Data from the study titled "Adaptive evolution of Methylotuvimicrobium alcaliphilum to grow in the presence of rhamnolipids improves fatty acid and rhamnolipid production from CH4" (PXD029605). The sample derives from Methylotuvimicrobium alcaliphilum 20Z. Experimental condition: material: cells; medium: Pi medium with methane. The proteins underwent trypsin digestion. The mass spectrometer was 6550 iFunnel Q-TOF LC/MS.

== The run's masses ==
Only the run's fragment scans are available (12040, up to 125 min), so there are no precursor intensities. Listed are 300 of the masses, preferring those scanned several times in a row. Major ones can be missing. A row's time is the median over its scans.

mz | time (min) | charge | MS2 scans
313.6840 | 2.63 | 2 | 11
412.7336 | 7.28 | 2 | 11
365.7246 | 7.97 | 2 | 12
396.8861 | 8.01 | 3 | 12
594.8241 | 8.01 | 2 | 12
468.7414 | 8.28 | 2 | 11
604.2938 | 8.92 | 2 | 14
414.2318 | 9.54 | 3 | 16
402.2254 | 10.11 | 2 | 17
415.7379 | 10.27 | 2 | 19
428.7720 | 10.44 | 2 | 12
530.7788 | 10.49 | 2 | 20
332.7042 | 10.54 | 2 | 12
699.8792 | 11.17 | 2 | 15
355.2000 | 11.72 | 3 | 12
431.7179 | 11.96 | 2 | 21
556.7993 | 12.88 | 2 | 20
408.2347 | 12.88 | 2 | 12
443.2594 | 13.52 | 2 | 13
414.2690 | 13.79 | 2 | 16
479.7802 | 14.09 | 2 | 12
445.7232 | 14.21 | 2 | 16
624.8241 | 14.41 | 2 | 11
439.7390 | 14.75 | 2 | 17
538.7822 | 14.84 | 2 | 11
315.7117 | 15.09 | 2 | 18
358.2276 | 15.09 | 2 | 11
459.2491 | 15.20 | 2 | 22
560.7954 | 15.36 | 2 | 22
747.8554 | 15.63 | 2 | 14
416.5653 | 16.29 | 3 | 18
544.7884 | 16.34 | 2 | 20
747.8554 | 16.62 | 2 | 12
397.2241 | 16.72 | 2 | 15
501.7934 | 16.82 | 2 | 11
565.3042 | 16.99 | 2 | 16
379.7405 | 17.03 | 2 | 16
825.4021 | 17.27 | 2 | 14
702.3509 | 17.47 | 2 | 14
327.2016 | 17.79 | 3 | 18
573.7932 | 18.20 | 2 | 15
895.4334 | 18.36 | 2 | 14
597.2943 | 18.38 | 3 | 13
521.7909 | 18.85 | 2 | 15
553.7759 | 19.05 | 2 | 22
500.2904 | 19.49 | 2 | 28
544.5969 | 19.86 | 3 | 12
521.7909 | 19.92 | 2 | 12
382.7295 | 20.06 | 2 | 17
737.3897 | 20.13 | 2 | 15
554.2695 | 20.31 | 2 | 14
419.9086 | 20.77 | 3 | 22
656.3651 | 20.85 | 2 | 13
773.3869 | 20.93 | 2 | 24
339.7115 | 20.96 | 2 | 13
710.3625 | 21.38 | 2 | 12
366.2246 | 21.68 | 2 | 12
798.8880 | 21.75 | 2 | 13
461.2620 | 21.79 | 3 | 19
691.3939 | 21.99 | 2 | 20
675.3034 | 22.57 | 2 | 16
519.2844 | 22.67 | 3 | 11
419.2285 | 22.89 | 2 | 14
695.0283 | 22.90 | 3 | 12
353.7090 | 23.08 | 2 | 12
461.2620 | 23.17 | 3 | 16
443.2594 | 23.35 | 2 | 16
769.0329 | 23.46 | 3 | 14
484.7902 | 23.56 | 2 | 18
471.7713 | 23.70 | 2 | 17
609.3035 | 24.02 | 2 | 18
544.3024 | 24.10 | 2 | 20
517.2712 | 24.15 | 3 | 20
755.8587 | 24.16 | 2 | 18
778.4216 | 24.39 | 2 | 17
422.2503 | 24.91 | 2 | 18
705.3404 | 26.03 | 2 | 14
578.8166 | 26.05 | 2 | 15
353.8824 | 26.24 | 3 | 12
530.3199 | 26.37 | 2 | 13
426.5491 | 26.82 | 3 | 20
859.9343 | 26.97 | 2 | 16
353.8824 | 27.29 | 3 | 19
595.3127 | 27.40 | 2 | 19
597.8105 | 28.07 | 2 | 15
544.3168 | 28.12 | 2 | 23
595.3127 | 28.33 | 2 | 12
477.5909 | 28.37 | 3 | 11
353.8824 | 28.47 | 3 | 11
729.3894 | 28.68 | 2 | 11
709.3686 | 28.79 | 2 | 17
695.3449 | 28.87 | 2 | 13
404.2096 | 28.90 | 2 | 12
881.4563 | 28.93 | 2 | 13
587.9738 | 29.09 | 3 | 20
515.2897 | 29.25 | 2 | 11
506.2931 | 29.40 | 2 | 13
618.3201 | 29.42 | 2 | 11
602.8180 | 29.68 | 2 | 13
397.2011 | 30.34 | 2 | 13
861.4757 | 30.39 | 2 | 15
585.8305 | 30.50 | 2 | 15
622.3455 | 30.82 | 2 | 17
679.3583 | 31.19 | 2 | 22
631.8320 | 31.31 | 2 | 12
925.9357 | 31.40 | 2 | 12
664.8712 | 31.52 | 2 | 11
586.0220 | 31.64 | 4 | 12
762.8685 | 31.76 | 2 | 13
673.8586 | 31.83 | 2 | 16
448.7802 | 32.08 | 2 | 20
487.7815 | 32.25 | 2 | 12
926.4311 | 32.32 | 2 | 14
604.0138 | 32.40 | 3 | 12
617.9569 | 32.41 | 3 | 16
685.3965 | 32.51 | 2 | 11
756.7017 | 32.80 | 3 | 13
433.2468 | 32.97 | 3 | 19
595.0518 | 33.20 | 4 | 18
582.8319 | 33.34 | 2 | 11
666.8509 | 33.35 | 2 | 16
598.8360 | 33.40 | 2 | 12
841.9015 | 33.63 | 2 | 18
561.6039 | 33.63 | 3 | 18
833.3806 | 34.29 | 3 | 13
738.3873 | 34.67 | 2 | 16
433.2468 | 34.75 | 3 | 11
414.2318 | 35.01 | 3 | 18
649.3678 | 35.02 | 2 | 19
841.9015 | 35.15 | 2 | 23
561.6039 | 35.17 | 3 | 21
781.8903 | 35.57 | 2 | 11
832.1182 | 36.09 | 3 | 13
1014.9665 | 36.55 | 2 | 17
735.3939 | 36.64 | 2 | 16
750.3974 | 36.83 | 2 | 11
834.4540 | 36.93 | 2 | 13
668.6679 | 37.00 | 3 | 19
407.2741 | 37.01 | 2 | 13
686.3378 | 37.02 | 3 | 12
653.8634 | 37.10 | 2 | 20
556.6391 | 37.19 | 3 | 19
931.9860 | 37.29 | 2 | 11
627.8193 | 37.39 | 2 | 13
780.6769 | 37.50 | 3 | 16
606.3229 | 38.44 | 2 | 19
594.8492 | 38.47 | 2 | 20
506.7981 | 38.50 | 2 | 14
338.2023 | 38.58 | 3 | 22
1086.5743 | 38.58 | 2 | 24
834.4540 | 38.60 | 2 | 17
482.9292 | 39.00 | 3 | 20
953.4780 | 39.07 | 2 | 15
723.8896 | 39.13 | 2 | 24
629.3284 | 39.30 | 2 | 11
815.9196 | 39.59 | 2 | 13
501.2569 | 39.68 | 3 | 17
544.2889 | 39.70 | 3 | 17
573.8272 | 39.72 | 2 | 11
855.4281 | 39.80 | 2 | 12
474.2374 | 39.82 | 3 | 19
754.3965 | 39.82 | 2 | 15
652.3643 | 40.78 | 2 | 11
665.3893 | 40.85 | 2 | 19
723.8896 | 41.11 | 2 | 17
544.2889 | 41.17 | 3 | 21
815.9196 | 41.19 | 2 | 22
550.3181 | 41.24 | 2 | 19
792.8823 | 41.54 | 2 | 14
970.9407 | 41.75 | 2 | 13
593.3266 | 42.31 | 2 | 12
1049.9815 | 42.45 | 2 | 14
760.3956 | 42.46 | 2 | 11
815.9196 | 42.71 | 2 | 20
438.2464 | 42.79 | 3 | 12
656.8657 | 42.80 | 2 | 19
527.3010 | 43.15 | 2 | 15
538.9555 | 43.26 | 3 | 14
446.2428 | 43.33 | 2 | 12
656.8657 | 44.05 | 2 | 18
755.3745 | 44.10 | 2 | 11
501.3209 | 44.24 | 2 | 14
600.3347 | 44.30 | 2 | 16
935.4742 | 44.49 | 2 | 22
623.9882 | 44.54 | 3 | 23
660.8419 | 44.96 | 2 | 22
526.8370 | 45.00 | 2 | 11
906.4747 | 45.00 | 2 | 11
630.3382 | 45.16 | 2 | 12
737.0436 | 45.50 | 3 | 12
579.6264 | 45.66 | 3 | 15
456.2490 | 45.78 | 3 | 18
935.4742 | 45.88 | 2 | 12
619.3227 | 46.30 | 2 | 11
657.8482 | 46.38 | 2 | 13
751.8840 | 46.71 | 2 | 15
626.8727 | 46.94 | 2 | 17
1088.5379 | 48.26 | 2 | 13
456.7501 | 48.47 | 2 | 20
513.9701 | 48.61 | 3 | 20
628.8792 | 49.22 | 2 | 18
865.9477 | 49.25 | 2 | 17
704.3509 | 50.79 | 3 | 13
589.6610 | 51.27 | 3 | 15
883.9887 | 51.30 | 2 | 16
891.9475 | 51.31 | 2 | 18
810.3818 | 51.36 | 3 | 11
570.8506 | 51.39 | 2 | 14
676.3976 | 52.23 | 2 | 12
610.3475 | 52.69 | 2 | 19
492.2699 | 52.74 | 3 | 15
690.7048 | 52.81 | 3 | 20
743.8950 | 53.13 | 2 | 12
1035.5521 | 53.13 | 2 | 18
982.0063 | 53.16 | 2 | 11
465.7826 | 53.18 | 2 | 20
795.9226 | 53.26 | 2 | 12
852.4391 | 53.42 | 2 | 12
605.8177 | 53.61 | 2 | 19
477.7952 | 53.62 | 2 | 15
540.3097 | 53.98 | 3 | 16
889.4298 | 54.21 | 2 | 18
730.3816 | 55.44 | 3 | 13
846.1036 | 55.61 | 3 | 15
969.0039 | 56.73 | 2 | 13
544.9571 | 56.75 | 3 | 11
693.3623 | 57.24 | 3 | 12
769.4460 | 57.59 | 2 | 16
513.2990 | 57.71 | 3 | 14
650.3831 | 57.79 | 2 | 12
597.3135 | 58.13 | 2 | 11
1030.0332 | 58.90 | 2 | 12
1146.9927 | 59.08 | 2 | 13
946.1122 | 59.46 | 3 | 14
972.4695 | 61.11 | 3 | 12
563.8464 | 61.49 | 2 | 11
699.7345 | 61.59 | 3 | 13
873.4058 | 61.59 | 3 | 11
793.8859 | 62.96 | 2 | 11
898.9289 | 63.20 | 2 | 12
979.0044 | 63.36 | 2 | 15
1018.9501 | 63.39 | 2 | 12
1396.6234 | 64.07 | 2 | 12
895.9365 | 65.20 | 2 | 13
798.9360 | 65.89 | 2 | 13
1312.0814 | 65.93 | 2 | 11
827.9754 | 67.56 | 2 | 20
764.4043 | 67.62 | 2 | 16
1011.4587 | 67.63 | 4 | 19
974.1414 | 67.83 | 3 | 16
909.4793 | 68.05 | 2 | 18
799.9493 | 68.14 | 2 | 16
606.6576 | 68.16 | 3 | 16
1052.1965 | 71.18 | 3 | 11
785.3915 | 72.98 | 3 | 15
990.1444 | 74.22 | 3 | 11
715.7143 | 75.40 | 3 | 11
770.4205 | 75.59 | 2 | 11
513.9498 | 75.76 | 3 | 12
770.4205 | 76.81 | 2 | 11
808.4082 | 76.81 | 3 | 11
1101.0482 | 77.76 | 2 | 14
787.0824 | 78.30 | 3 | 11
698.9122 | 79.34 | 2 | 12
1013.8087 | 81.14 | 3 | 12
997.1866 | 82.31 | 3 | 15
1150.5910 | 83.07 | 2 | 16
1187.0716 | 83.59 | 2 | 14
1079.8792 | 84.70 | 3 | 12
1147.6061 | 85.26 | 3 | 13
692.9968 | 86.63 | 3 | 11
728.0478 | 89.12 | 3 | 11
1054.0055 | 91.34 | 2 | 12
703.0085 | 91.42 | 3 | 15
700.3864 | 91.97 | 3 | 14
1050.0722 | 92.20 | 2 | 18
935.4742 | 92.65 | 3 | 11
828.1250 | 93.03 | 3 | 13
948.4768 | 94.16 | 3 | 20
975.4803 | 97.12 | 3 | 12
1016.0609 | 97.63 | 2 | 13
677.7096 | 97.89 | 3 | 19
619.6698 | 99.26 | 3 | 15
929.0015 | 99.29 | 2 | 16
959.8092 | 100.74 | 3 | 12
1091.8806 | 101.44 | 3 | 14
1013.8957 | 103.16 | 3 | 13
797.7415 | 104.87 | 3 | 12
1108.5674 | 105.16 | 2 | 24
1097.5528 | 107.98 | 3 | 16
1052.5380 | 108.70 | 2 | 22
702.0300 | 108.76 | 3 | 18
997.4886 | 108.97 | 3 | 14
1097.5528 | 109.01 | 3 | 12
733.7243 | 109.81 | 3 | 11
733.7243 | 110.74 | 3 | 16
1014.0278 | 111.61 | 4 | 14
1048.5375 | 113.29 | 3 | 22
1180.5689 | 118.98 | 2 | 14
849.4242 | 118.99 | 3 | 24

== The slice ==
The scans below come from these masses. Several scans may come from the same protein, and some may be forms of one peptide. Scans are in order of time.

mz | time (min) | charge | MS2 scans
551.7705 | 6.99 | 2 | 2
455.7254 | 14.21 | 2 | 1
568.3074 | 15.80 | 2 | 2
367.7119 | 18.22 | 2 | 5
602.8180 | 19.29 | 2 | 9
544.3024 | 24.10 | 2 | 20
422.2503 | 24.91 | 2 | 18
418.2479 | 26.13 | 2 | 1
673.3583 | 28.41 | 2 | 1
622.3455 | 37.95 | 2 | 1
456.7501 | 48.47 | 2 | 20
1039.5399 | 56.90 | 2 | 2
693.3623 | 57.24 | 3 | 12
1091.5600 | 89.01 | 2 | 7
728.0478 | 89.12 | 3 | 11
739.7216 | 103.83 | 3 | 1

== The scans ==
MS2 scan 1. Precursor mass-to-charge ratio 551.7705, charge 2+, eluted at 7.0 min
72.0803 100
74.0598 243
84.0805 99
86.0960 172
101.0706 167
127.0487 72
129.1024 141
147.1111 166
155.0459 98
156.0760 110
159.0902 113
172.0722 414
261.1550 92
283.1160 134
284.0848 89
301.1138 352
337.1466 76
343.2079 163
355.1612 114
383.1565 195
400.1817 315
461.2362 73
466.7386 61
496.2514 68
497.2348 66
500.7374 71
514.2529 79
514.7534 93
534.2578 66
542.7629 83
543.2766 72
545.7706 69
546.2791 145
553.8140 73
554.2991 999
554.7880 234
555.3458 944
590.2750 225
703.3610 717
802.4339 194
Candidates, best first:
- GNEVIEDAQK (99%)
From: Lipoprotein (MEALZ_0305, G4SWT9)
Explained peaks:
72.0803 100 imm(V)
74.0598 243 ?
84.0805 99 imm(K-NH3)
86.0960 172 imm(L/I)
101.0706 167 imm(Q)
127.0487 72 ?
129.1024 141 y1-H2O
147.1111 166 y1
155.0459 98 b2-NH3
156.0760 110 ?
159.0902 113 ?
172.0722 414 b2
261.1550 92 ?
283.1160 134 ?
284.0848 89 b3-NH3
301.1138 352 b3
337.1466 76 ?
343.2079 163 ?
355.1612 114 ?
383.1565 195 b4-NH3
400.1817 315 b4
461.2362 73 y4
466.7386 61 ?
496.2514 68 ?
497.2348 66 ?
500.7374 71 ?
514.2529 79 y9-H2O^2
514.7534 93 y9-NH3^2
534.2578 66 ?
542.7629 83 p-H2O^2
543.2766 72 ?
545.7706 69 ?
546.2791 145 ?
553.8140 73 ?
554.2991 999 ?
554.7880 234 ?
555.3458 944 ?
590.2750 225 y5
703.3610 717 y6
802.4339 194 y7

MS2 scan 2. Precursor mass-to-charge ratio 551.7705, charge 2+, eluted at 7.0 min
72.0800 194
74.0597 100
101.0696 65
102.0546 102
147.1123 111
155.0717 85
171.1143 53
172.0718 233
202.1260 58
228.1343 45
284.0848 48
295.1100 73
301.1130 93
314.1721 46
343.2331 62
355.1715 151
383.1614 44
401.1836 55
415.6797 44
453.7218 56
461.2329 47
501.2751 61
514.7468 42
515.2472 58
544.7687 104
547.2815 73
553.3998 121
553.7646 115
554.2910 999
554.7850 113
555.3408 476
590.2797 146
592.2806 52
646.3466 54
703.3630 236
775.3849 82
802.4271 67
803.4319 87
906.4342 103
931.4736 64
The same precursor as scan 1 and at about the same time. Shared peaks include that scan's b2, b3, y1, y4, y5, y6 and y7.
Candidates, best first:
- GNEVIEDAQK (99%)
From: Lipoprotein (MEALZ_0305, G4SWT9)
Explained peaks:
72.0800 194 imm(V)
74.0597 100 ?
101.0696 65 imm(Q)
102.0546 102 imm(E)
147.1123 111 y1
155.0717 85 ?
171.1143 53 ?
172.0718 233 b2
202.1260 58 ?
228.1343 45 ?
284.0848 48 b3-NH3
295.1100 73 ?
301.1130 93 b3
314.1721 46 ?
343.2331 62 ?
355.1715 151 ?
383.1614 44 b4-NH3
401.1836 55 ?
415.6797 44 ?
453.7218 56 ?
461.2329 47 y4
501.2751 61 ?
514.7468 42 y9-NH3^2
515.2472 58 ?
544.7687 104 ?
547.2815 73 ?
553.3998 121 ?
553.7646 115 ?
554.2910 999 ?
554.7850 113 ?
555.3408 476 ?
590.2797 146 y5
592.2806 52 ?
646.3466 54 ?
703.3630 236 y6
775.3849 82 ?
802.4271 67 y7
803.4319 87 ?
906.4342 103 ?
931.4736 64 y8

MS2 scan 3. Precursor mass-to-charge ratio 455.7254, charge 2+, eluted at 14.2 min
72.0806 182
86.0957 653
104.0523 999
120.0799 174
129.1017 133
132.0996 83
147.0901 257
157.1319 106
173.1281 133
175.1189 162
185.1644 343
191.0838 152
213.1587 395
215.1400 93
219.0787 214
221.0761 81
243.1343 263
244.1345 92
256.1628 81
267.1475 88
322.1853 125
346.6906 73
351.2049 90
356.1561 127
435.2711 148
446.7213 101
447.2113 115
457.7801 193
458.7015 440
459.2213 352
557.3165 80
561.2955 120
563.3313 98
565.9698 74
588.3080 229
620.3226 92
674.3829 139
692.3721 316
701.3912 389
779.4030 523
Candidates, best first:
- MSEQLFR (99%)
From: Lipoprotein (MEALZ_0305, G4SWT9)
Explained peaks:
72.0806 182 ?
86.0957 653 imm(L/I)
104.0523 999 imm(M)
120.0799 174 imm(F)
129.1017 133 ?
132.0996 83 ?
147.0901 257 ?
157.1319 106 ?
173.1281 133 ?
175.1189 162 y1
185.1644 343 ?
191.0838 152 a2
213.1587 395 ?
215.1400 93 ?
219.0787 214 b2
221.0761 81 ?
243.1343 263 ?
244.1345 92 ?
256.1628 81 ?
267.1475 88 ?
322.1853 125 y2
346.6906 73 y5^2
351.2049 90 ?
356.1561 127 ?
435.2711 148 y3
446.7213 101 p-H2O^2
447.2113 115 p-NH3^2
457.7801 193 ?
458.7015 440 ?
459.2213 352 ?
557.3165 80 ?
561.2955 120 ?
563.3313 98 y4
565.9698 74 ?
588.3080 229 ?
620.3226 92 ?
674.3829 139 ?
692.3721 316 y5
701.3912 389 ?
779.4030 523 y6

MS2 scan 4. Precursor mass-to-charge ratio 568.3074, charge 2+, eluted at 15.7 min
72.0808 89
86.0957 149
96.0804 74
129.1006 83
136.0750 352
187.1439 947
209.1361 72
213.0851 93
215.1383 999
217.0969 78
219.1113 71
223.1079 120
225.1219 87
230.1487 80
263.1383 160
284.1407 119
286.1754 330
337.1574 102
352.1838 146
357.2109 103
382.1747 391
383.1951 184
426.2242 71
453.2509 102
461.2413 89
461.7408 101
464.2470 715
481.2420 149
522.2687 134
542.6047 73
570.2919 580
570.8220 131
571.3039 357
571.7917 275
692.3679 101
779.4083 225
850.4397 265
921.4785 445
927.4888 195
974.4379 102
Candidates, best first:
- TLAASGINNFK (99%)
From: Enoyl-[acyl-carrier-protein] reductase [NADH] (fabI, G4T2I0)
Explained peaks:
72.0808 89 ?
86.0957 149 imm(L/I)
96.0804 74 ?
129.1006 83 y1-H2O
136.0750 352 ?
187.1439 947 a2
209.1361 72 ?
213.0851 93 ?
215.1383 999 b2
217.0969 78 ?
219.1113 71 ?
223.1079 120 ?
225.1219 87 ?
230.1487 80 ?
263.1383 160 ?
284.1407 119 ?
286.1754 330 b3
337.1574 102 ?
352.1838 146 ?
357.2109 103 b4
382.1747 391 ?
383.1951 184 ?
426.2242 71 ?
453.2509 102 ?
461.2413 89 y9^2
461.7408 101 y9^2 M+1
464.2470 715 ?
481.2420 149 ?
522.2687 134 y4
542.6047 73 ?
570.2919 580 ?
570.8220 131 ?
571.3039 357 ?
571.7917 275 ?
692.3679 101 y6
779.4083 225 y7
850.4397 265 y8
921.4785 445 y9
927.4888 195 ?
974.4379 102 ?

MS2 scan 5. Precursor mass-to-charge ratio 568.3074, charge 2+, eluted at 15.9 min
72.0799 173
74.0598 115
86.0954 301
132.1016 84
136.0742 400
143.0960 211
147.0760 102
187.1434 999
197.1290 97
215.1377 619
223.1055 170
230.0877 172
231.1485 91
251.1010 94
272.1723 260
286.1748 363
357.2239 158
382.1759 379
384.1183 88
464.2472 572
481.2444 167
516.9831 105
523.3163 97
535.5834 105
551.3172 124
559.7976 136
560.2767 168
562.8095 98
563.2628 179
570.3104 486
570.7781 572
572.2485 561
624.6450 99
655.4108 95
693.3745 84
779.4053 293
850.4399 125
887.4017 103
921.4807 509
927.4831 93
Same precursor as scan 4 and at about the same time. Shared peaks include scan 4's b2, b3, y7, y8 and y9.
Candidates, best first:
- TLAASGINNFK (90%)
From: Enoyl-[acyl-carrier-protein] reductase [NADH] (fabI, G4T2I0)
Explained peaks:
72.0799 173 ?
74.0598 115 a1
86.0954 301 imm(L/I)
132.1016 84 ?
136.0742 400 ?
143.0960 211 ?
147.0760 102 ?
187.1434 999 a2
197.1290 97 b2-H2O
215.1377 619 b2
223.1055 170 ?
230.0877 172 ?
231.1485 91 ?
251.1010 94 ?
272.1723 260 ?
286.1748 363 b3
357.2239 158 ?
382.1759 379 ?
384.1183 88 ?
464.2472 572 ?
481.2444 167 ?
516.9831 105 ?
523.3163 97 ?
535.5834 105 ?
551.3172 124 ?
559.7976 136 p-NH3^2
560.2767 168 ?
562.8095 98 ?
563.2628 179 ?
570.3104 486 ?
570.7781 572 ?
572.2485 561 ?
624.6450 99 ?
655.4108 95 ?
693.3745 84 ?
779.4053 293 y7
850.4399 125 y8
887.4017 103 ?
921.4807 509 y9
927.4831 93 ?

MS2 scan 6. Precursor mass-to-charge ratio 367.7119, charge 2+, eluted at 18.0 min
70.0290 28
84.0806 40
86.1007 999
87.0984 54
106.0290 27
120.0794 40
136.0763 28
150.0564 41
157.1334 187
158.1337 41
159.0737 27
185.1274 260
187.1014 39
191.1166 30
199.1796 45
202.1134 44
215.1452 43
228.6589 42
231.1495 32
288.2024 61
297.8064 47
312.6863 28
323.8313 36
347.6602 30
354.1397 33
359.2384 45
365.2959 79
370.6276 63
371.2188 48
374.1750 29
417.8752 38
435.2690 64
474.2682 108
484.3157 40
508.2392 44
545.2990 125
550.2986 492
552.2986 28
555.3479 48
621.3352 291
Candidates, best first:
- LANFAAK (55%)
From: Component of DNA polymerase V, subunit C (umuC, G4ST55), if the peptide is right
Explained peaks:
70.0290 28 ?
84.0806 40 imm(K-NH3)
86.1007 999 ?
87.0984 54 ?
106.0290 27 ?
120.0794 40 imm(F)
136.0763 28 ?
150.0564 41 ?
157.1334 187 a2
158.1337 41 ?
159.0737 27 ?
185.1274 260 b2
187.1014 39 ?
191.1166 30 ?
199.1796 45 ?
202.1134 44 ?
215.1452 43 ?
228.6589 42 ?
231.1495 32 ?
288.2024 61 ?
297.8064 47 ?
312.6863 28 ?
323.8313 36 ?
347.6602 30 ?
354.1397 33 ?
359.2384 45 ?
365.2959 79 ?
370.6276 63 ?
371.2188 48 ?
374.1750 29 ?
417.8752 38 ?
435.2690 64 ?
474.2682 108 ?
484.3157 40 ?
508.2392 44 ?
545.2990 125 ?
550.2986 492 y5
552.2986 28 ?
555.3479 48 ?
621.3352 291 y6

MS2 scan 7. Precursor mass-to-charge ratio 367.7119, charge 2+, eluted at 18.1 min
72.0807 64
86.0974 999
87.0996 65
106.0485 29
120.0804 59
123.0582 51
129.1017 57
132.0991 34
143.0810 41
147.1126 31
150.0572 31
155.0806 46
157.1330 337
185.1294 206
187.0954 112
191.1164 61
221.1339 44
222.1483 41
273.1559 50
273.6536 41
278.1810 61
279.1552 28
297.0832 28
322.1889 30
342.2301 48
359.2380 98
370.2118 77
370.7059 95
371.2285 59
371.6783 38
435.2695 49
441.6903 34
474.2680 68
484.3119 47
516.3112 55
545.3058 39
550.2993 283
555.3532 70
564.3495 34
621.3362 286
Candidates, best first:
- LANFAAK (75%)
From: Component of DNA polymerase V, subunit C (umuC, G4ST55), if the peptide is right
Explained peaks:
72.0807 64 ?
86.0974 999 imm(L/I)
87.0996 65 imm(L/I) M+1
106.0485 29 ?
120.0804 59 imm(F)
123.0582 51 ?
129.1017 57 y1-H2O
132.0991 34 ?
143.0810 41 int AA
147.1126 31 y1
150.0572 31 ?
155.0806 46 ?
157.1330 337 a2
185.1294 206 b2
187.0954 112 ?
191.1164 61 ?
221.1339 44 ?
222.1483 41 ?
273.1559 50 ?
273.6536 41 ?
278.1810 61 ?
279.1552 28 ?
297.0832 28 ?
322.1889 30 ?
342.2301 48 ?
359.2380 98 ?
370.2118 77 ?
370.7059 95 ?
371.2285 59 ?
371.6783 38 ?
435.2695 49 ?
441.6903 34 ?
474.2680 68 ?
484.3119 47 ?
516.3112 55 ?
545.3058 39 ?
550.2993 283 y5
555.3532 70 ?
564.3495 34 ?
621.3362 286 y6

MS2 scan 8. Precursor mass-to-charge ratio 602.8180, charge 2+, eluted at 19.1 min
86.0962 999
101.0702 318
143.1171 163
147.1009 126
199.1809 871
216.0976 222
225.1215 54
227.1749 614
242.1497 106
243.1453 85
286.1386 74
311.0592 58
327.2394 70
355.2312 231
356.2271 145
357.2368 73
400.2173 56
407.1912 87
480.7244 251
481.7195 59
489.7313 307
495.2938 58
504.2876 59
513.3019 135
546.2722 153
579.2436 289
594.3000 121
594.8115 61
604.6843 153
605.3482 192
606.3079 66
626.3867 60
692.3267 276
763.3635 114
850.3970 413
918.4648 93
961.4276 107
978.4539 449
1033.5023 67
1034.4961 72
Candidates, best first:
- ILQSALGDMEK (90%)
From: Large ribosomal subunit protein uL5 (rplE, G4STK6)
Explained peaks:
86.0962 999 imm(L/I)
101.0702 318 imm(Q)
143.1171 163 ?
147.1009 126 ?
199.1809 871 a2
216.0976 222 int QS
225.1215 54 ?
227.1749 614 b2
242.1497 106 int LQ
243.1453 85 ?
286.1386 74 int LGD
311.0592 58 ?
327.2394 70 a3
355.2312 231 b3
356.2271 145 ?
357.2368 73 ?
400.2173 56 int LQSA
407.1912 87 y3
480.7244 251 y9-H2O^2
481.7195 59 ?
489.7313 307 y9^2
495.2938 58 b5-H2O
504.2876 59 ?
513.3019 135 b5
546.2722 153 y10^2
579.2436 289 y5
594.3000 121 p-NH3^2
594.8115 61 ?
604.6843 153 ?
605.3482 192 ?
606.3079 66 ?
626.3867 60 b6
692.3267 276 y6
763.3635 114 y7
850.3970 413 y8
918.4648 93 ?
961.4276 107 y9-NH3
978.4539 449 y9
1033.5023 67 ?
1034.4961 72 ?

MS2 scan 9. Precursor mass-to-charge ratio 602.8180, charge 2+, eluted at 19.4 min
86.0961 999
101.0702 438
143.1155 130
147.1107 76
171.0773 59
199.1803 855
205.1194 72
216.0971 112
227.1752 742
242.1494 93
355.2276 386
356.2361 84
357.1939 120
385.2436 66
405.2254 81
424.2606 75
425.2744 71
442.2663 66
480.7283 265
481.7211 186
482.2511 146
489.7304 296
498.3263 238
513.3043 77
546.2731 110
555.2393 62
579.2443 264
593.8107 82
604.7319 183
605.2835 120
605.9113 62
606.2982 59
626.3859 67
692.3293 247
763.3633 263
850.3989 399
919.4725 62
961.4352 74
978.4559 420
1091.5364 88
The same precursor as scan 8 and at about the same time. Shared peaks include scan 8's b6, y5, y6, y7, y8, y9, y9^2 and y10^2.
Candidates, best first:
- ILQSALGDMEK (90%)
From: Large ribosomal subunit protein uL5 (rplE, G4STK6)
Explained peaks:
86.0961 999 imm(L/I)
101.0702 438 imm(Q)
143.1155 130 ?
147.1107 76 y1
171.0773 59 ?
199.1803 855 a2
205.1194 72 ?
216.0971 112 int QS
227.1752 742 b2
242.1494 93 int LQ
355.2276 386 ?
356.2361 84 ?
357.1939 120 ?
385.2436 66 ?
405.2254 81 ?
424.2606 75 b4-H2O
425.2744 71 ?
442.2663 66 b4
480.7283 265 y9-H2O^2
481.7211 186 ?
482.2511 146 ?
489.7304 296 y9^2
498.3263 238 ?
513.3043 77 b5
546.2731 110 y10^2
555.2393 62 ?
579.2443 264 y5
593.8107 82 p-H2O^2
604.7319 183 ?
605.2835 120 ?
605.9113 62 ?
606.2982 59 ?
626.3859 67 b6
692.3293 247 y6
763.3633 263 y7
850.3989 399 y8
919.4725 62 ?
961.4352 74 y9-NH3
978.4559 420 y9
1091.5364 88 y10

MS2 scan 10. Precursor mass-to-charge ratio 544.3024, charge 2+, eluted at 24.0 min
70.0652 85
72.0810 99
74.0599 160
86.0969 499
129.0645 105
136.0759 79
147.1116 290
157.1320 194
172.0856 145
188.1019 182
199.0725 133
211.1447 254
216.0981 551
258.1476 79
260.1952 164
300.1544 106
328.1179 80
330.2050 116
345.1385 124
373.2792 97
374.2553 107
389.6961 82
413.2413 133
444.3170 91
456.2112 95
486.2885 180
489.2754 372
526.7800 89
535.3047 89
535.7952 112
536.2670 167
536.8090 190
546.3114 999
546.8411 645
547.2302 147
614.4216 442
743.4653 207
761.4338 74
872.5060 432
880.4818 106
Candidates, best first:
- TNEEGLALLK (99%)
From: Large ribosomal subunit protein uL5 (rplE, G4STK6)
Explained peaks:
70.0652 85 ?
72.0810 99 ?
74.0599 160 a1
86.0969 499 imm(L/I)
129.0645 105 ?
136.0759 79 ?
147.1116 290 y1
157.1320 194 ?
172.0856 145 ?
188.1019 182 a2
199.0725 133 b2-NH3
211.1447 254 ?
216.0981 551 b2
258.1476 79 ?
260.1952 164 y2
300.1544 106 int EGL
328.1179 80 b3-NH3
330.2050 116 ?
345.1385 124 b3
373.2792 97 y3
374.2553 107 ?
389.6961 82 ?
413.2413 133 ?
444.3170 91 y4
456.2112 95 ?
486.2885 180 ?
489.2754 372 ?
526.7800 89 ?
535.3047 89 ?
535.7952 112 p-NH3^2
536.2670 167 ?
536.8090 190 ?
546.3114 999 ?
546.8411 645 ?
547.2302 147 ?
614.4216 442 y6
743.4653 207 y7
761.4338 74 ?
872.5060 432 y8
880.4818 106 ?

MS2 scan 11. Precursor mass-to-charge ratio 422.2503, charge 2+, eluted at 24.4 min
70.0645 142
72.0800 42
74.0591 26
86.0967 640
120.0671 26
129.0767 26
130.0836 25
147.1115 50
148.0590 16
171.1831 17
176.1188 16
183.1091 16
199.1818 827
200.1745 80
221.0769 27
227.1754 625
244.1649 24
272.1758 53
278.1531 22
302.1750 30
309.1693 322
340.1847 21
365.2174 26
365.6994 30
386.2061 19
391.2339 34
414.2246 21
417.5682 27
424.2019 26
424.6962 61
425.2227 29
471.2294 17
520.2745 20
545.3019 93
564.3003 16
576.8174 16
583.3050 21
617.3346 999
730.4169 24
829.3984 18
Candidates, best first:
- ILPELMK (99%)
From: Large ribosomal subunit protein uL5 (rplE, G4STK6)
Explained peaks:
70.0645 142 imm(P)
72.0800 42 ?
74.0591 26 ?
86.0967 640 imm(L/I)
120.0671 26 ?
129.0767 26 ?
130.0836 25 ?
147.1115 50 y1
148.0590 16 ?
171.1831 17 ?
176.1188 16 ?
183.1091 16 ?
199.1818 827 a2
200.1745 80 ?
221.0769 27 ?
227.1754 625 b2
244.1649 24 ?
272.1758 53 ?
278.1531 22 y2
302.1750 30 ?
309.1693 322 y5^2
340.1847 21 int LPE
365.2174 26 ?
365.6994 30 ?
386.2061 19 ?
391.2339 34 y3
414.2246 21 ?
417.5682 27 ?
424.2019 26 ?
424.6962 61 ?
425.2227 29 ?
471.2294 17 int PELM
520.2745 20 y4
545.3019 93 ?
564.3003 16 ?
576.8174 16 ?
583.3050 21 ?
617.3346 999 y5
730.4169 24 y6
829.3984 18 ?

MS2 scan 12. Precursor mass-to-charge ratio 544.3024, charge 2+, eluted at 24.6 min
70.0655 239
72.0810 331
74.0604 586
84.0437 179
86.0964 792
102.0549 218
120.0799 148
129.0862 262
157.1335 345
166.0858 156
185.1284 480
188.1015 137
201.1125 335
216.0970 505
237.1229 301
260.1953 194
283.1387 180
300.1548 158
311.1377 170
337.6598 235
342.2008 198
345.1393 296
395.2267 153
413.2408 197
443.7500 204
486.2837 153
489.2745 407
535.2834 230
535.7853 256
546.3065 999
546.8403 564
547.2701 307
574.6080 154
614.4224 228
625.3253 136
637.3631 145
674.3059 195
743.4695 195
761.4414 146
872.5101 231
The same precursor as scan 10. Recurring here: scan 10's b2, b3, y2, y6, y7 and y8.
Candidates, best first:
- TNEEGLALLK (90%)
From: Large ribosomal subunit protein uL5 (rplE, G4STK6)
Explained peaks:
70.0655 239 ?
72.0810 331 ?
74.0604 586 a1
84.0437 179 imm(E-H2O)
86.0964 792 imm(L/I)
102.0549 218 imm(E)
120.0799 148 ?
129.0862 262 ?
157.1335 345 ?
166.0858 156 ?
185.1284 480 ?
188.1015 137 a2
201.1125 335 ?
216.0970 505 b2
237.1229 301 ?
260.1953 194 y2
283.1387 180 ?
300.1548 158 int EGL
311.1377 170 ?
337.6598 235 ?
342.2008 198 ?
345.1393 296 b3
395.2267 153 ?
413.2408 197 ?
443.7500 204 ?
486.2837 153 ?
489.2745 407 ?
535.2834 230 ?
535.7853 256 p-NH3^2
546.3065 999 ?
546.8403 564 ?
547.2701 307 ?
574.6080 154 ?
614.4224 228 y6
625.3253 136 ?
637.3631 145 ?
674.3059 195 ?
743.4695 195 y7
761.4414 146 ?
872.5101 231 y8

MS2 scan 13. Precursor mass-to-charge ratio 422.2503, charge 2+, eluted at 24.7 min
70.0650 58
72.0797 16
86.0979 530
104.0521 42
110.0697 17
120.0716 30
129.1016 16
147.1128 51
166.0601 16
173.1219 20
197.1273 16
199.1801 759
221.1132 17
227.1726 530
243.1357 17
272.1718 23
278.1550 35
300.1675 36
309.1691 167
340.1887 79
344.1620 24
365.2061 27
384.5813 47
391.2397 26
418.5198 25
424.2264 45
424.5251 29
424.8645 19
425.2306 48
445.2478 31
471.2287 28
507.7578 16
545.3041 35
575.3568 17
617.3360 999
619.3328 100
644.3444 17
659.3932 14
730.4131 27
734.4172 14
The same precursor as scan 11 and at about the same time. Shared peaks include that scan's b2, y1, y2, y3, y5, y5^2 and y6.
Candidates, best first:
- ILPELMK (90%)
From: Large ribosomal subunit protein uL5 (rplE, G4STK6)
Explained peaks:
70.0650 58 imm(P)
72.0797 16 ?
86.0979 530 imm(L/I)
104.0521 42 imm(M)
110.0697 17 ?
120.0716 30 ?
129.1016 16 y1-H2O
147.1128 51 y1
166.0601 16 ?
173.1219 20 ?
197.1273 16 ?
199.1801 759 a2
221.1132 17 ?
227.1726 530 b2
243.1357 17 int EL
272.1718 23 ?
278.1550 35 y2
300.1675 36 y5-H2O^2
309.1691 167 y5^2
340.1887 79 int LPE
344.1620 24 ?
365.2061 27 ?
384.5813 47 ?
391.2397 26 y3
418.5198 25 ?
424.2264 45 ?
424.5251 29 ?
424.8645 19 ?
425.2306 48 ?
445.2478 31 ?
471.2287 28 int PELM
507.7578 16 ?
545.3041 35 ?
575.3568 17 ?
617.3360 999 y5
619.3328 100 ?
644.3444 17 ?
659.3932 14 ?
730.4131 27 y6
734.4172 14 ?

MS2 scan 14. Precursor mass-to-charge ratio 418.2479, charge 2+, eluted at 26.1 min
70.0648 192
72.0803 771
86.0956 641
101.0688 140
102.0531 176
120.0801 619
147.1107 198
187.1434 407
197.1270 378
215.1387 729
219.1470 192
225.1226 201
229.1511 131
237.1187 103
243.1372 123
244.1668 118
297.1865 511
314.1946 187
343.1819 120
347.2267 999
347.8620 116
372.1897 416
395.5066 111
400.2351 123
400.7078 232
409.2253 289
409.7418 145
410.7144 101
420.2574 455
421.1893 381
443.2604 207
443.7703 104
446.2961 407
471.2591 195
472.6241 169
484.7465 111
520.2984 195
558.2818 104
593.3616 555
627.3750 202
Candidates, best first:
- ELFVSIK (90%)
From: Uncharacterized protein (MEALZ_0521, G4SZ69)
Explained peaks:
70.0648 192 ?
72.0803 771 imm(V)
86.0956 641 imm(L/I)
101.0688 140 ?
102.0531 176 a1
120.0801 619 imm(F)
147.1107 198 y1
187.1434 407 ?
197.1270 378 ?
215.1387 729 a2
219.1470 192 ?
225.1226 201 b2-H2O
229.1511 131 ?
237.1187 103 ?
243.1372 123 b2
244.1668 118 ?
297.1865 511 y5^2
314.1946 187 ?
343.1819 120 ?
347.2267 999 y3
347.8620 116 ?
372.1897 416 b3-H2O
395.5066 111 ?
400.2351 123 ?
400.7078 232 ?
409.2253 289 ?
409.7418 145 p-NH3^2
410.7144 101 ?
420.2574 455 ?
421.1893 381 ?
443.2604 207 ?
443.7703 104 ?
446.2961 407 y4
471.2591 195 b4-H2O
472.6241 169 ?
484.7465 111 ?
520.2984 195 ?
558.2818 104 b5-H2O
593.3616 555 y5
627.3750 202 ?

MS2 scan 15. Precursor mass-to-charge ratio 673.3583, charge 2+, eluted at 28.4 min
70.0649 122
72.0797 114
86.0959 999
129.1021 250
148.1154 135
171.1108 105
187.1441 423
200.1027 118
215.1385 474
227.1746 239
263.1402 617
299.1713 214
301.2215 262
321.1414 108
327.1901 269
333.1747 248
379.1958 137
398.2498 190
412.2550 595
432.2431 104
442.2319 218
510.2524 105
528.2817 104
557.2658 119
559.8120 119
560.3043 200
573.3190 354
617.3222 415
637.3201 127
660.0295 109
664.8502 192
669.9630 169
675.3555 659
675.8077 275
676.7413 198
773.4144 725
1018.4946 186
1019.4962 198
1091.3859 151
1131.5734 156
Candidates, best first:
- ITLNMGVGGAVADK (99%)
From: Large ribosomal subunit protein uL5 (rplE, G4STK6)
Explained peaks:
70.0649 122 ?
72.0797 114 imm(V)
86.0959 999 imm(L/I)
129.1021 250 y1-H2O
148.1154 135 ?
171.1108 105 int AV
187.1441 423 a2
200.1027 118 ?
215.1385 474 b2
227.1746 239 ?
263.1402 617 ?
299.1713 214 int GAVA
301.2215 262 ?
321.1414 108 ?
327.1901 269 ?
333.1747 248 y3
379.1958 137 ?
398.2498 190 ?
412.2550 595 ?
432.2431 104 y4
442.2319 218 ?
510.2524 105 ?
528.2817 104 ?
557.2658 119 ?
559.8120 119 ?
560.3043 200 y6
573.3190 354 ?
617.3222 415 y7
637.3201 127 ?
660.0295 109 ?
664.8502 192 p-NH3^2
669.9630 169 ?
675.3555 659 ?
675.8077 275 ?
676.7413 198 ?
773.4144 725 y9
1018.4946 186 y11
1019.4962 198 y11 M+1
1091.3859 151 ?
1131.5734 156 y12

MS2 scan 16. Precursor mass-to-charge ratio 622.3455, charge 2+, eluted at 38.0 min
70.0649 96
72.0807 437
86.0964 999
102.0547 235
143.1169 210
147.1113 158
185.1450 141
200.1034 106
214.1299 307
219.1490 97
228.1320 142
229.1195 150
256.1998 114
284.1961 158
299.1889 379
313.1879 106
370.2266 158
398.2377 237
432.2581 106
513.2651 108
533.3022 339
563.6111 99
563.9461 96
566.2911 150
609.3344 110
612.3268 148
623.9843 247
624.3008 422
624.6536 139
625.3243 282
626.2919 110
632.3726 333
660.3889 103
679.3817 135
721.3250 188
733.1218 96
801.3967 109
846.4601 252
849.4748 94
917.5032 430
Candidates, best first:
- VGGLADVVTGLSR (90%)
From: Glycogen synthase (glgA2, G4SVS8)
Explained peaks:
70.0649 96 ?
72.0807 437 imm(V)
86.0964 999 imm(L/I)
102.0547 235 ?
143.1169 210 ?
147.1113 158 ?
185.1450 141 ?
200.1034 106 ?
214.1299 307 ?
219.1490 97 ?
228.1320 142 int GGL
229.1195 150 ?
256.1998 114 ?
284.1961 158 ?
299.1889 379 ?
313.1879 106 ?
370.2266 158 ?
398.2377 237 b5
432.2581 106 y4
513.2651 108 b6
533.3022 339 y5
563.6111 99 ?
563.9461 96 ?
566.2911 150 ?
609.3344 110 ?
612.3268 148 b7
623.9843 247 ?
624.3008 422 ?
624.6536 139 ?
625.3243 282 ?
626.2919 110 ?
632.3726 333 y6
660.3889 103 ?
679.3817 135 ?
721.3250 188 ?
733.1218 96 ?
801.3967 109 ?
846.4601 252 y8
849.4748 94 ?
917.5032 430 y9

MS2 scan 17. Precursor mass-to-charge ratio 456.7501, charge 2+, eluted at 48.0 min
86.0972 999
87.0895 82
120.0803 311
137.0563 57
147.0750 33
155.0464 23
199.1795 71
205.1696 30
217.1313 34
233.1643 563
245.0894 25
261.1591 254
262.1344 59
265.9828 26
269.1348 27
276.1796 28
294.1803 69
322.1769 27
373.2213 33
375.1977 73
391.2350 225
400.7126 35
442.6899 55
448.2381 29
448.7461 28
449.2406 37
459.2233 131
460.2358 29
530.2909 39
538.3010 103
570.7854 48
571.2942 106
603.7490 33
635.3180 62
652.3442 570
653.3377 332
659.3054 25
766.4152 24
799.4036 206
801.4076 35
Candidates, best first:
- LFNFPFK (99%)
From: Large ribosomal subunit protein uL5 (rplE, G4STK6)
Explained peaks:
86.0972 999 imm(L/I)
87.0895 82 ?
120.0803 311 imm(F)
137.0563 57 ?
147.0750 33 ?
155.0464 23 ?
199.1795 71 ?
205.1696 30 ?
217.1313 34 ?
233.1643 563 a2
245.0894 25 ?
261.1591 254 b2
262.1344 59 ?
265.9828 26 ?
269.1348 27 ?
276.1796 28 ?
294.1803 69 y2
322.1769 27 ?
373.2213 33 y3-H2O
375.1977 73 b3
391.2350 225 y3
400.7126 35 ?
442.6899 55 ?
448.2381 29 p-NH3^2
448.7461 28 ?
449.2406 37 ?
459.2233 131 ?
460.2358 29 ?
530.2909 39 ?
538.3010 103 y4
570.7854 48 ?
571.2942 106 ?
603.7490 33 ?
635.3180 62 y5-NH3
652.3442 570 y5
653.3377 332 ?
659.3054 25 ?
766.4152 24 ?
799.4036 206 ?
801.4076 35 ?

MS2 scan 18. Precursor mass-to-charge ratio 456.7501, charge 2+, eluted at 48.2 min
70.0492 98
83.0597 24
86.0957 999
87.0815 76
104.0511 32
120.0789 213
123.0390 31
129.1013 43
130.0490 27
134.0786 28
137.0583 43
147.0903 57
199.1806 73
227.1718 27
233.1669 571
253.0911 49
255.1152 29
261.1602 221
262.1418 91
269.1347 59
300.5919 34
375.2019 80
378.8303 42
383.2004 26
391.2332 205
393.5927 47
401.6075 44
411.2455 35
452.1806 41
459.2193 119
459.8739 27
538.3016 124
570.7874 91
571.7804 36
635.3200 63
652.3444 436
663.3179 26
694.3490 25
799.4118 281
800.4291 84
Same precursor as scan 17 and at about the same time. Recurring here: scan 17's b2, b3, y3, y4 and y5.
Candidates, best first:
- LFNFPFK (99%)
From: Large ribosomal subunit protein uL5 (rplE, G4STK6)
Explained peaks:
70.0492 98 ?
83.0597 24 ?
86.0957 999 imm(L/I)
87.0815 76 ?
104.0511 32 ?
120.0789 213 imm(F)
123.0390 31 ?
129.1013 43 y1-H2O
130.0490 27 ?
134.0786 28 ?
137.0583 43 ?
147.0903 57 ?
199.1806 73 ?
227.1718 27 ?
233.1669 571 a2
253.0911 49 ?
255.1152 29 ?
261.1602 221 b2
262.1418 91 ?
269.1347 59 ?
300.5919 34 ?
375.2019 80 b3
378.8303 42 ?
383.2004 26 ?
391.2332 205 y3
393.5927 47 ?
401.6075 44 ?
411.2455 35 ?
452.1806 41 ?
459.2193 119 ?
459.8739 27 ?
538.3016 124 y4
570.7874 91 ?
571.7804 36 ?
635.3200 63 y5-NH3
652.3444 436 y5
663.3179 26 ?
694.3490 25 ?
799.4118 281 y6
800.4291 84 ?

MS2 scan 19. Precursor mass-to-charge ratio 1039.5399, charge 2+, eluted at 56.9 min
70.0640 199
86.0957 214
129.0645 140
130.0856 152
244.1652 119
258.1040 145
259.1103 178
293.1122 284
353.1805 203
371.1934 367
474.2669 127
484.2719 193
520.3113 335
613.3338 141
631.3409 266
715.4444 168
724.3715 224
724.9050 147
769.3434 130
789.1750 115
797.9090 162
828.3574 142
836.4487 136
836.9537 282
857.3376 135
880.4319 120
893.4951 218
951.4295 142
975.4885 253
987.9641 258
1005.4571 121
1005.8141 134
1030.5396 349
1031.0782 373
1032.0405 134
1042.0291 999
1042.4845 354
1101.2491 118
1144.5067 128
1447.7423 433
Candidates, best first:
- EQIIFPEIDYDKIDAIR (90%)
From: Large ribosomal subunit protein uL5 (rplE, G4STK6)
Explained peaks:
70.0640 199 imm(P)
86.0957 214 imm(L/I)
129.0645 140 ?
130.0856 152 ?
244.1652 119 ?
258.1040 145 b2
259.1103 178 ?
293.1122 284 ?
353.1805 203 b3-H2O
371.1934 367 b3
474.2669 127 y4
484.2719 193 b4
520.3113 335 ?
613.3338 141 b5-H2O
631.3409 266 b5
715.4444 168 y6
724.3715 224 y12^2
724.9050 147 ?
769.3434 130 ?
789.1750 115 ?
797.9090 162 y13^2
828.3574 142 ?
836.4487 136 ?
836.9537 282 ?
857.3376 135 ?
880.4319 120 ?
893.4951 218 ?
951.4295 142 ?
975.4885 253 ?
987.9641 258 ?
1005.4571 121 ?
1005.8141 134 ?
1030.5396 349 p-H2O^2
1031.0782 373 ?
1032.0405 134 ?
1042.0291 999 ?
1042.4845 354 ?
1101.2491 118 ?
1144.5067 128 ?
1447.7423 433 y12

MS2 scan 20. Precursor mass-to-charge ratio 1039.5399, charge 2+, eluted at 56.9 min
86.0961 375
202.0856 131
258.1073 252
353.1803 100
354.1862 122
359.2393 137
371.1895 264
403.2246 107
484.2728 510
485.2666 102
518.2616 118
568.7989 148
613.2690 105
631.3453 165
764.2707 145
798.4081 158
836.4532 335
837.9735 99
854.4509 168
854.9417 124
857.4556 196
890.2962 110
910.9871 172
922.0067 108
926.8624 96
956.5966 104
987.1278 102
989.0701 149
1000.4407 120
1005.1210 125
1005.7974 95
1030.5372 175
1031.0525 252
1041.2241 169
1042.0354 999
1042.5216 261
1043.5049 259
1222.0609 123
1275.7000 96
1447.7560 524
The same precursor as scan 19 and at about the same time. The peaks in common include scan 19's b2, b3, b4, b5 and y12.
Candidates, best first:
- EQIIFPEIDYDKIDAIR (90%)
From: Large ribosomal subunit protein uL5 (rplE, G4STK6)
Explained peaks:
86.0961 375 imm(L/I)
202.0856 131 ?
258.1073 252 b2
353.1803 100 b3-H2O
354.1862 122 ?
359.2393 137 y3
371.1895 264 b3
403.2246 107 ?
484.2728 510 b4
485.2666 102 ?
518.2616 118 ?
568.7989 148 ?
613.2690 105 ?
631.3453 165 b5
764.2707 145 ?
798.4081 158 ?
836.4532 335 ?
837.9735 99 ?
854.4509 168 y14^2
854.9417 124 ?
857.4556 196 b7
890.2962 110 ?
910.9871 172 y15^2
922.0067 108 ?
926.8624 96 ?
956.5966 104 ?
987.1278 102 ?
989.0701 149 ?
1000.4407 120 ?
1005.1210 125 ?
1005.7974 95 ?
1030.5372 175 p-H2O^2
1031.0525 252 ?
1041.2241 169 ?
1042.0354 999 ?
1042.5216 261 ?
1043.5049 259 ?
1222.0609 123 ?
1275.7000 96 ?
1447.7560 524 y12

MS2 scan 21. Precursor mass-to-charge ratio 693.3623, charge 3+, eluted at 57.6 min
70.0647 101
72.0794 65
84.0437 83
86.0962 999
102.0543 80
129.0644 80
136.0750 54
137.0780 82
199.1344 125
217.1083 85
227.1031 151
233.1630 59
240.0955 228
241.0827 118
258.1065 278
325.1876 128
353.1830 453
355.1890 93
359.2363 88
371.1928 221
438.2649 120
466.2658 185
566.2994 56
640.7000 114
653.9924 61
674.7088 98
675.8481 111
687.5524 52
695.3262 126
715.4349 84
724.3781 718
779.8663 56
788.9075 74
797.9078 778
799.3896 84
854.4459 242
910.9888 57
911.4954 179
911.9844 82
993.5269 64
Same neutral mass as scan 19, at another charge. The peaks in common include scan 19's b2, b3, y6, y12^2 and y13^2.
Candidates, best first:
- EQIIFPEIDYDKIDAIR (99%)
From: Large ribosomal subunit protein uL5 (rplE, G4STK6)
Explained peaks:
70.0647 101 imm(P)
72.0794 65 ?
84.0437 83 imm(E-H2O)
86.0962 999 imm(L/I)
102.0543 80 a1
129.0644 80 ?
136.0750 54 imm(Y)
137.0780 82 ?
199.1344 125 ?
217.1083 85 ?
227.1031 151 int PE
233.1630 59 ?
240.0955 228 b2-H2O
241.0827 118 b2-NH3
258.1065 278 b2
325.1876 128 ?
353.1830 453 b3-H2O
355.1890 93 ?
359.2363 88 y3
371.1928 221 b3
438.2649 120 ?
466.2658 185 b4-H2O
566.2994 56 ?
640.7000 114 ?
653.9924 61 ?
674.7088 98 ?
675.8481 111 y11^2
687.5524 52 ?
695.3262 126 ?
715.4349 84 y6
724.3781 718 y12^2
779.8663 56 ?
788.9075 74 y13-H2O^2
797.9078 778 y13^2
799.3896 84 ?
854.4459 242 y14^2
910.9888 57 y15^2
911.4954 179 ?
911.9844 82 ?
993.5269 64 y8

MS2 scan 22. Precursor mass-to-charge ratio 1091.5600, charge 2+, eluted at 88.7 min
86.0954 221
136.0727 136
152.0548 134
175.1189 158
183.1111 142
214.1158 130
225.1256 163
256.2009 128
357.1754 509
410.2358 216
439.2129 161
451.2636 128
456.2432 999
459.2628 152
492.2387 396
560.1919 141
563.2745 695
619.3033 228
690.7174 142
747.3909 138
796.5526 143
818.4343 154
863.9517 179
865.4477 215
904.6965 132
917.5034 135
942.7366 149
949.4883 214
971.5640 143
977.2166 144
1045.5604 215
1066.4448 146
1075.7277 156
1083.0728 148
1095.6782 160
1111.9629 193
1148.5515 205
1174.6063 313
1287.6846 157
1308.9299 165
Candidates, best first:
- ELNVPDNLIEQVAAIAESTR (90%)
From: Group 1 truncated hemoglobin (MEALZ_1157, G4SUM0)
Explained peaks:
86.0954 221 imm(L/I)
136.0727 136 ?
152.0548 134 ?
175.1189 158 y1
183.1111 142 ?
214.1158 130 int NV
225.1256 163 b2-H2O
256.2009 128 ?
357.1754 509 b3
410.2358 216 ?
439.2129 161 b4-NH3
451.2636 128 ?
456.2432 999 b4
459.2628 152 ?
492.2387 396 y4
560.1919 141 ?
563.2745 695 y5
619.3033 228 ?
690.7174 142 ?
747.3909 138 y7
796.5526 143 ?
818.4343 154 y8
863.9517 179 y16^2
865.4477 215 ?
904.6965 132 ?
917.5034 135 y9
942.7366 149 ?
949.4883 214 ?
971.5640 143 ?
977.2166 144 ?
1045.5604 215 y10
1066.4448 146 ?
1075.7277 156 ?
1083.0728 148 ?
1095.6782 160 ?
1111.9629 193 ?
1148.5515 205 ?
1174.6063 313 y11
1287.6846 157 y12
1308.9299 165 ?

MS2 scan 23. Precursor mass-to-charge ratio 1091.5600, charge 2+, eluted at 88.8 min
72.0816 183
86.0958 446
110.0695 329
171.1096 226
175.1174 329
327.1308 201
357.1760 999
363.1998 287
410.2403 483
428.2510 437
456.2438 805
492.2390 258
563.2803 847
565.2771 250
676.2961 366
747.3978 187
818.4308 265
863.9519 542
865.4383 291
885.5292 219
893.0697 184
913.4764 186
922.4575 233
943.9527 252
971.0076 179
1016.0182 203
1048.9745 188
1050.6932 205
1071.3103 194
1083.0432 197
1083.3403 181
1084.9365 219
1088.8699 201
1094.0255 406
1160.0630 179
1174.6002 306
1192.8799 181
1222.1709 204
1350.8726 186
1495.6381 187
The same precursor as scan 22 and at about the same time. The peaks in common include that scan's b4, y1, y4, y5, y7, y8, y11 and y16^2.
Candidates, best first:
- ELNVPDNLIEQVAAIAESTR (90%)
From: Group 1 truncated hemoglobin (MEALZ_1157, G4SUM0)
Explained peaks:
72.0816 183 imm(V)
86.0958 446 imm(L/I)
110.0695 329 ?
171.1096 226 ?
175.1174 329 y1
327.1308 201 int PDN
357.1760 999 b3
363.1998 287 y3
410.2403 483 ?
428.2510 437 a4
456.2438 805 b4
492.2390 258 y4
563.2803 847 y5
565.2771 250 ?
676.2961 366 ?
747.3978 187 y7
818.4308 265 y8
863.9519 542 y16^2
865.4383 291 ?
885.5292 219 ?
893.0697 184 ?
913.4764 186 y17^2
922.4575 233 ?
943.9527 252 ?
971.0076 179 ?
1016.0182 203 ?
1048.9745 188 ?
1050.6932 205 ?
1071.3103 194 ?
1083.0432 197 p-NH3^2
1083.3403 181 ?
1084.9365 219 ?
1088.8699 201 ?
1094.0255 406 ?
1160.0630 179 ?
1174.6002 306 y11
1192.8799 181 ?
1222.1709 204 ?
1350.8726 186 ?
1495.6381 187 ?

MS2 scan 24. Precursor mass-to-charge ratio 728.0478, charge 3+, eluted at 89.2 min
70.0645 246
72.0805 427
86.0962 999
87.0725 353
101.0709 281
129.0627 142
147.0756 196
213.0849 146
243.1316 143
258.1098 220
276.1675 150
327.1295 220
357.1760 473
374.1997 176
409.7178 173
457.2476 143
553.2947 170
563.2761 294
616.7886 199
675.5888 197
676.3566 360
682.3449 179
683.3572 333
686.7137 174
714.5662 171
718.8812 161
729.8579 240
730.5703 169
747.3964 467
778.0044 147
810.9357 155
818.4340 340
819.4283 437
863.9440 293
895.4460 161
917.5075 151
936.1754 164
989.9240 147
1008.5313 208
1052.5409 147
Same neutral mass as scan 22, in a different charge state. Recurring here: scan 22's b3, y5, y7, y8, y9 and y16^2.
Candidates, best first:
- ELNVPDNLIEQVAAIAESTR (99%)
From: Group 1 truncated hemoglobin (MEALZ_1157, G4SUM0)
Explained peaks:
70.0645 246 imm(P)
72.0805 427 imm(V)
86.0962 999 imm(L/I)
87.0725 353 ?
101.0709 281 imm(Q)
129.0627 142 ?
147.0756 196 ?
213.0849 146 int PD
243.1316 143 b2
258.1098 220 ?
276.1675 150 y2
327.1295 220 int PDN
357.1760 473 b3
374.1997 176 y7^2
409.7178 173 y8^2
457.2476 143 ?
553.2947 170 b5
563.2761 294 y5
616.7886 199 ?
675.5888 197 ?
676.3566 360 y6
682.3449 179 ?
683.3572 333 ?
686.7137 174 ?
714.5662 171 ?
718.8812 161 ?
729.8579 240 ?
730.5703 169 ?
747.3964 467 y7
778.0044 147 ?
810.9357 155 ?
818.4340 340 y8
819.4283 437 ?
863.9440 293 y16^2
895.4460 161 b8
917.5075 151 y9
936.1754 164 ?
989.9240 147 ?
1008.5313 208 b9
1052.5409 147 ?

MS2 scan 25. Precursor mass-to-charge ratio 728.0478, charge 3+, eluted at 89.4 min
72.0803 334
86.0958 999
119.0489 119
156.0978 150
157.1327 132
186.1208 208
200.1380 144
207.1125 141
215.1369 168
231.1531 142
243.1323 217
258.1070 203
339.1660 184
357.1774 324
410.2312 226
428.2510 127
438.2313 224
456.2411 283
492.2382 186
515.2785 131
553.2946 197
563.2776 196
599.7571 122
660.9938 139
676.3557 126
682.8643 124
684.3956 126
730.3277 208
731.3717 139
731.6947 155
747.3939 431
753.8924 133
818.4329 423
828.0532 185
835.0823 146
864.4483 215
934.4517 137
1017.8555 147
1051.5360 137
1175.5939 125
Same precursor as scan 24 and at about the same time. Shared peaks include that scan's b2, b3, b5, y5, y6, y7 and y8.
Candidates, best first:
- ELNVPDNLIEQVAAIAESTR (90%)
From: Group 1 truncated hemoglobin (MEALZ_1157, G4SUM0)
Explained peaks:
72.0803 334 imm(V)
86.0958 999 imm(L/I)
119.0489 119 ?
156.0978 150 ?
157.1327 132 ?
186.1208 208 ?
200.1380 144 ?
207.1125 141 ?
215.1369 168 a2
231.1531 142 ?
243.1323 217 b2
258.1070 203 int EQ
339.1660 184 b3-H2O
357.1774 324 b3
410.2312 226 ?
428.2510 127 a4
438.2313 224 b4-H2O
456.2411 283 b4
492.2382 186 y4
515.2785 131 ?
553.2946 197 b5
563.2776 196 y5
599.7571 122 ?
660.9938 139 ?
676.3557 126 y6
682.8643 124 ?
684.3956 126 ?
730.3277 208 ?
731.3717 139 ?
731.6947 155 ?
747.3939 431 y7
753.8924 133 ?
818.4329 423 y8
828.0532 185 ?
835.0823 146 ?
864.4483 215 ?
934.4517 137 ?
1017.8555 147 ?
1051.5360 137 ?
1175.5939 125 ?

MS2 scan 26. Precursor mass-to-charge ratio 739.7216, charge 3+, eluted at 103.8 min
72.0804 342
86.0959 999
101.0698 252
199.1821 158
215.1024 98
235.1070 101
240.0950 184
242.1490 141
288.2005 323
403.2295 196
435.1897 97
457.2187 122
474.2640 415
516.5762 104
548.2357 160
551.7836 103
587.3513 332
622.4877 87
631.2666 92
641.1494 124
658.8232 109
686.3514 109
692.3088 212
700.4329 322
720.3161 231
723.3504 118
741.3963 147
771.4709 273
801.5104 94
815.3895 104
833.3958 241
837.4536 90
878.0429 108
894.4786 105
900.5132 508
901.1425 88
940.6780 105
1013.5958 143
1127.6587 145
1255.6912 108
Candidates, best first: no reliable match
Seems to contain ions of: VDFDATAIQQNLEALLADLR (3+, m/z 739.39): b2 215.1024, y2 288.2005, y3 403.2295, y4 474.2640, b5 548.2357, y5 587.3513, y6 700.4329, b7 720.3161, y7 771.4709, y8 900.5132, y9 1013.5958

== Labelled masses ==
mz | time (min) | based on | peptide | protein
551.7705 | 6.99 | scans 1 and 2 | GNEVIEDAQK | Lipoprotein (G4SWT9)
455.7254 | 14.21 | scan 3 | MSEQLFR | Lipoprotein (G4SWT9)
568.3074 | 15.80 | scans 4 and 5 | TLAASGINNFK | fabI
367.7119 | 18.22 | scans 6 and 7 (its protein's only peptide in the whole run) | LANFAAK (uncertain) | umuC, if the peptide is right (rests on one peptide)
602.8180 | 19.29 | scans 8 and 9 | ILQSALGDMEK | rplE
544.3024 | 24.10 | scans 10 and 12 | TNEEGLALLK | rplE
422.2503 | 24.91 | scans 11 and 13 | ILPELMK | rplE
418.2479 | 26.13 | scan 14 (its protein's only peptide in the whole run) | ELFVSIK | Uncharacterized protein (G4SZ69) (rests on one peptide)
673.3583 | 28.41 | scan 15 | ITLNMGVGGAVADK | rplE
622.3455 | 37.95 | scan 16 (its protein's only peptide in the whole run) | VGGLADVVTGLSR | glgA2 (rests on one peptide)
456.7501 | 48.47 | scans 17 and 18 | LFNFPFK | rplE
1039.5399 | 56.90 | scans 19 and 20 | EQIIFPEIDYDKIDAIR | rplE
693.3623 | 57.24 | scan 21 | EQIIFPEIDYDKIDAIR | rplE
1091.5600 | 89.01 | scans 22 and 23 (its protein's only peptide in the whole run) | ELNVPDNLIEQVAAIAESTR | Group 1 truncated hemoglobin (G4SUM0) (rests on one peptide)
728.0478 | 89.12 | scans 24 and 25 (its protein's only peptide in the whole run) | ELNVPDNLIEQVAAIAESTR | Group 1 truncated hemoglobin (G4SUM0) (rests on one peptide)
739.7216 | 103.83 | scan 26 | unknown | -

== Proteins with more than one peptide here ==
- Scans 1, 2 and 3: 2 peptides of Lipoprotein (MEALZ_0305, G4SWT9). These scans cover residues 70-79 and 104-110 of its 122 residues.
- Scans 8, 9, 10, 11, 12, 13, 15, 17, 18, 19, 20 and 21: 6 peptides of Large ribosomal subunit protein uL5 (rplE, G4STK6). These scans cover residues 12-18, 34-47, 49-59, 134-150 and 162-178 of its 179 residues.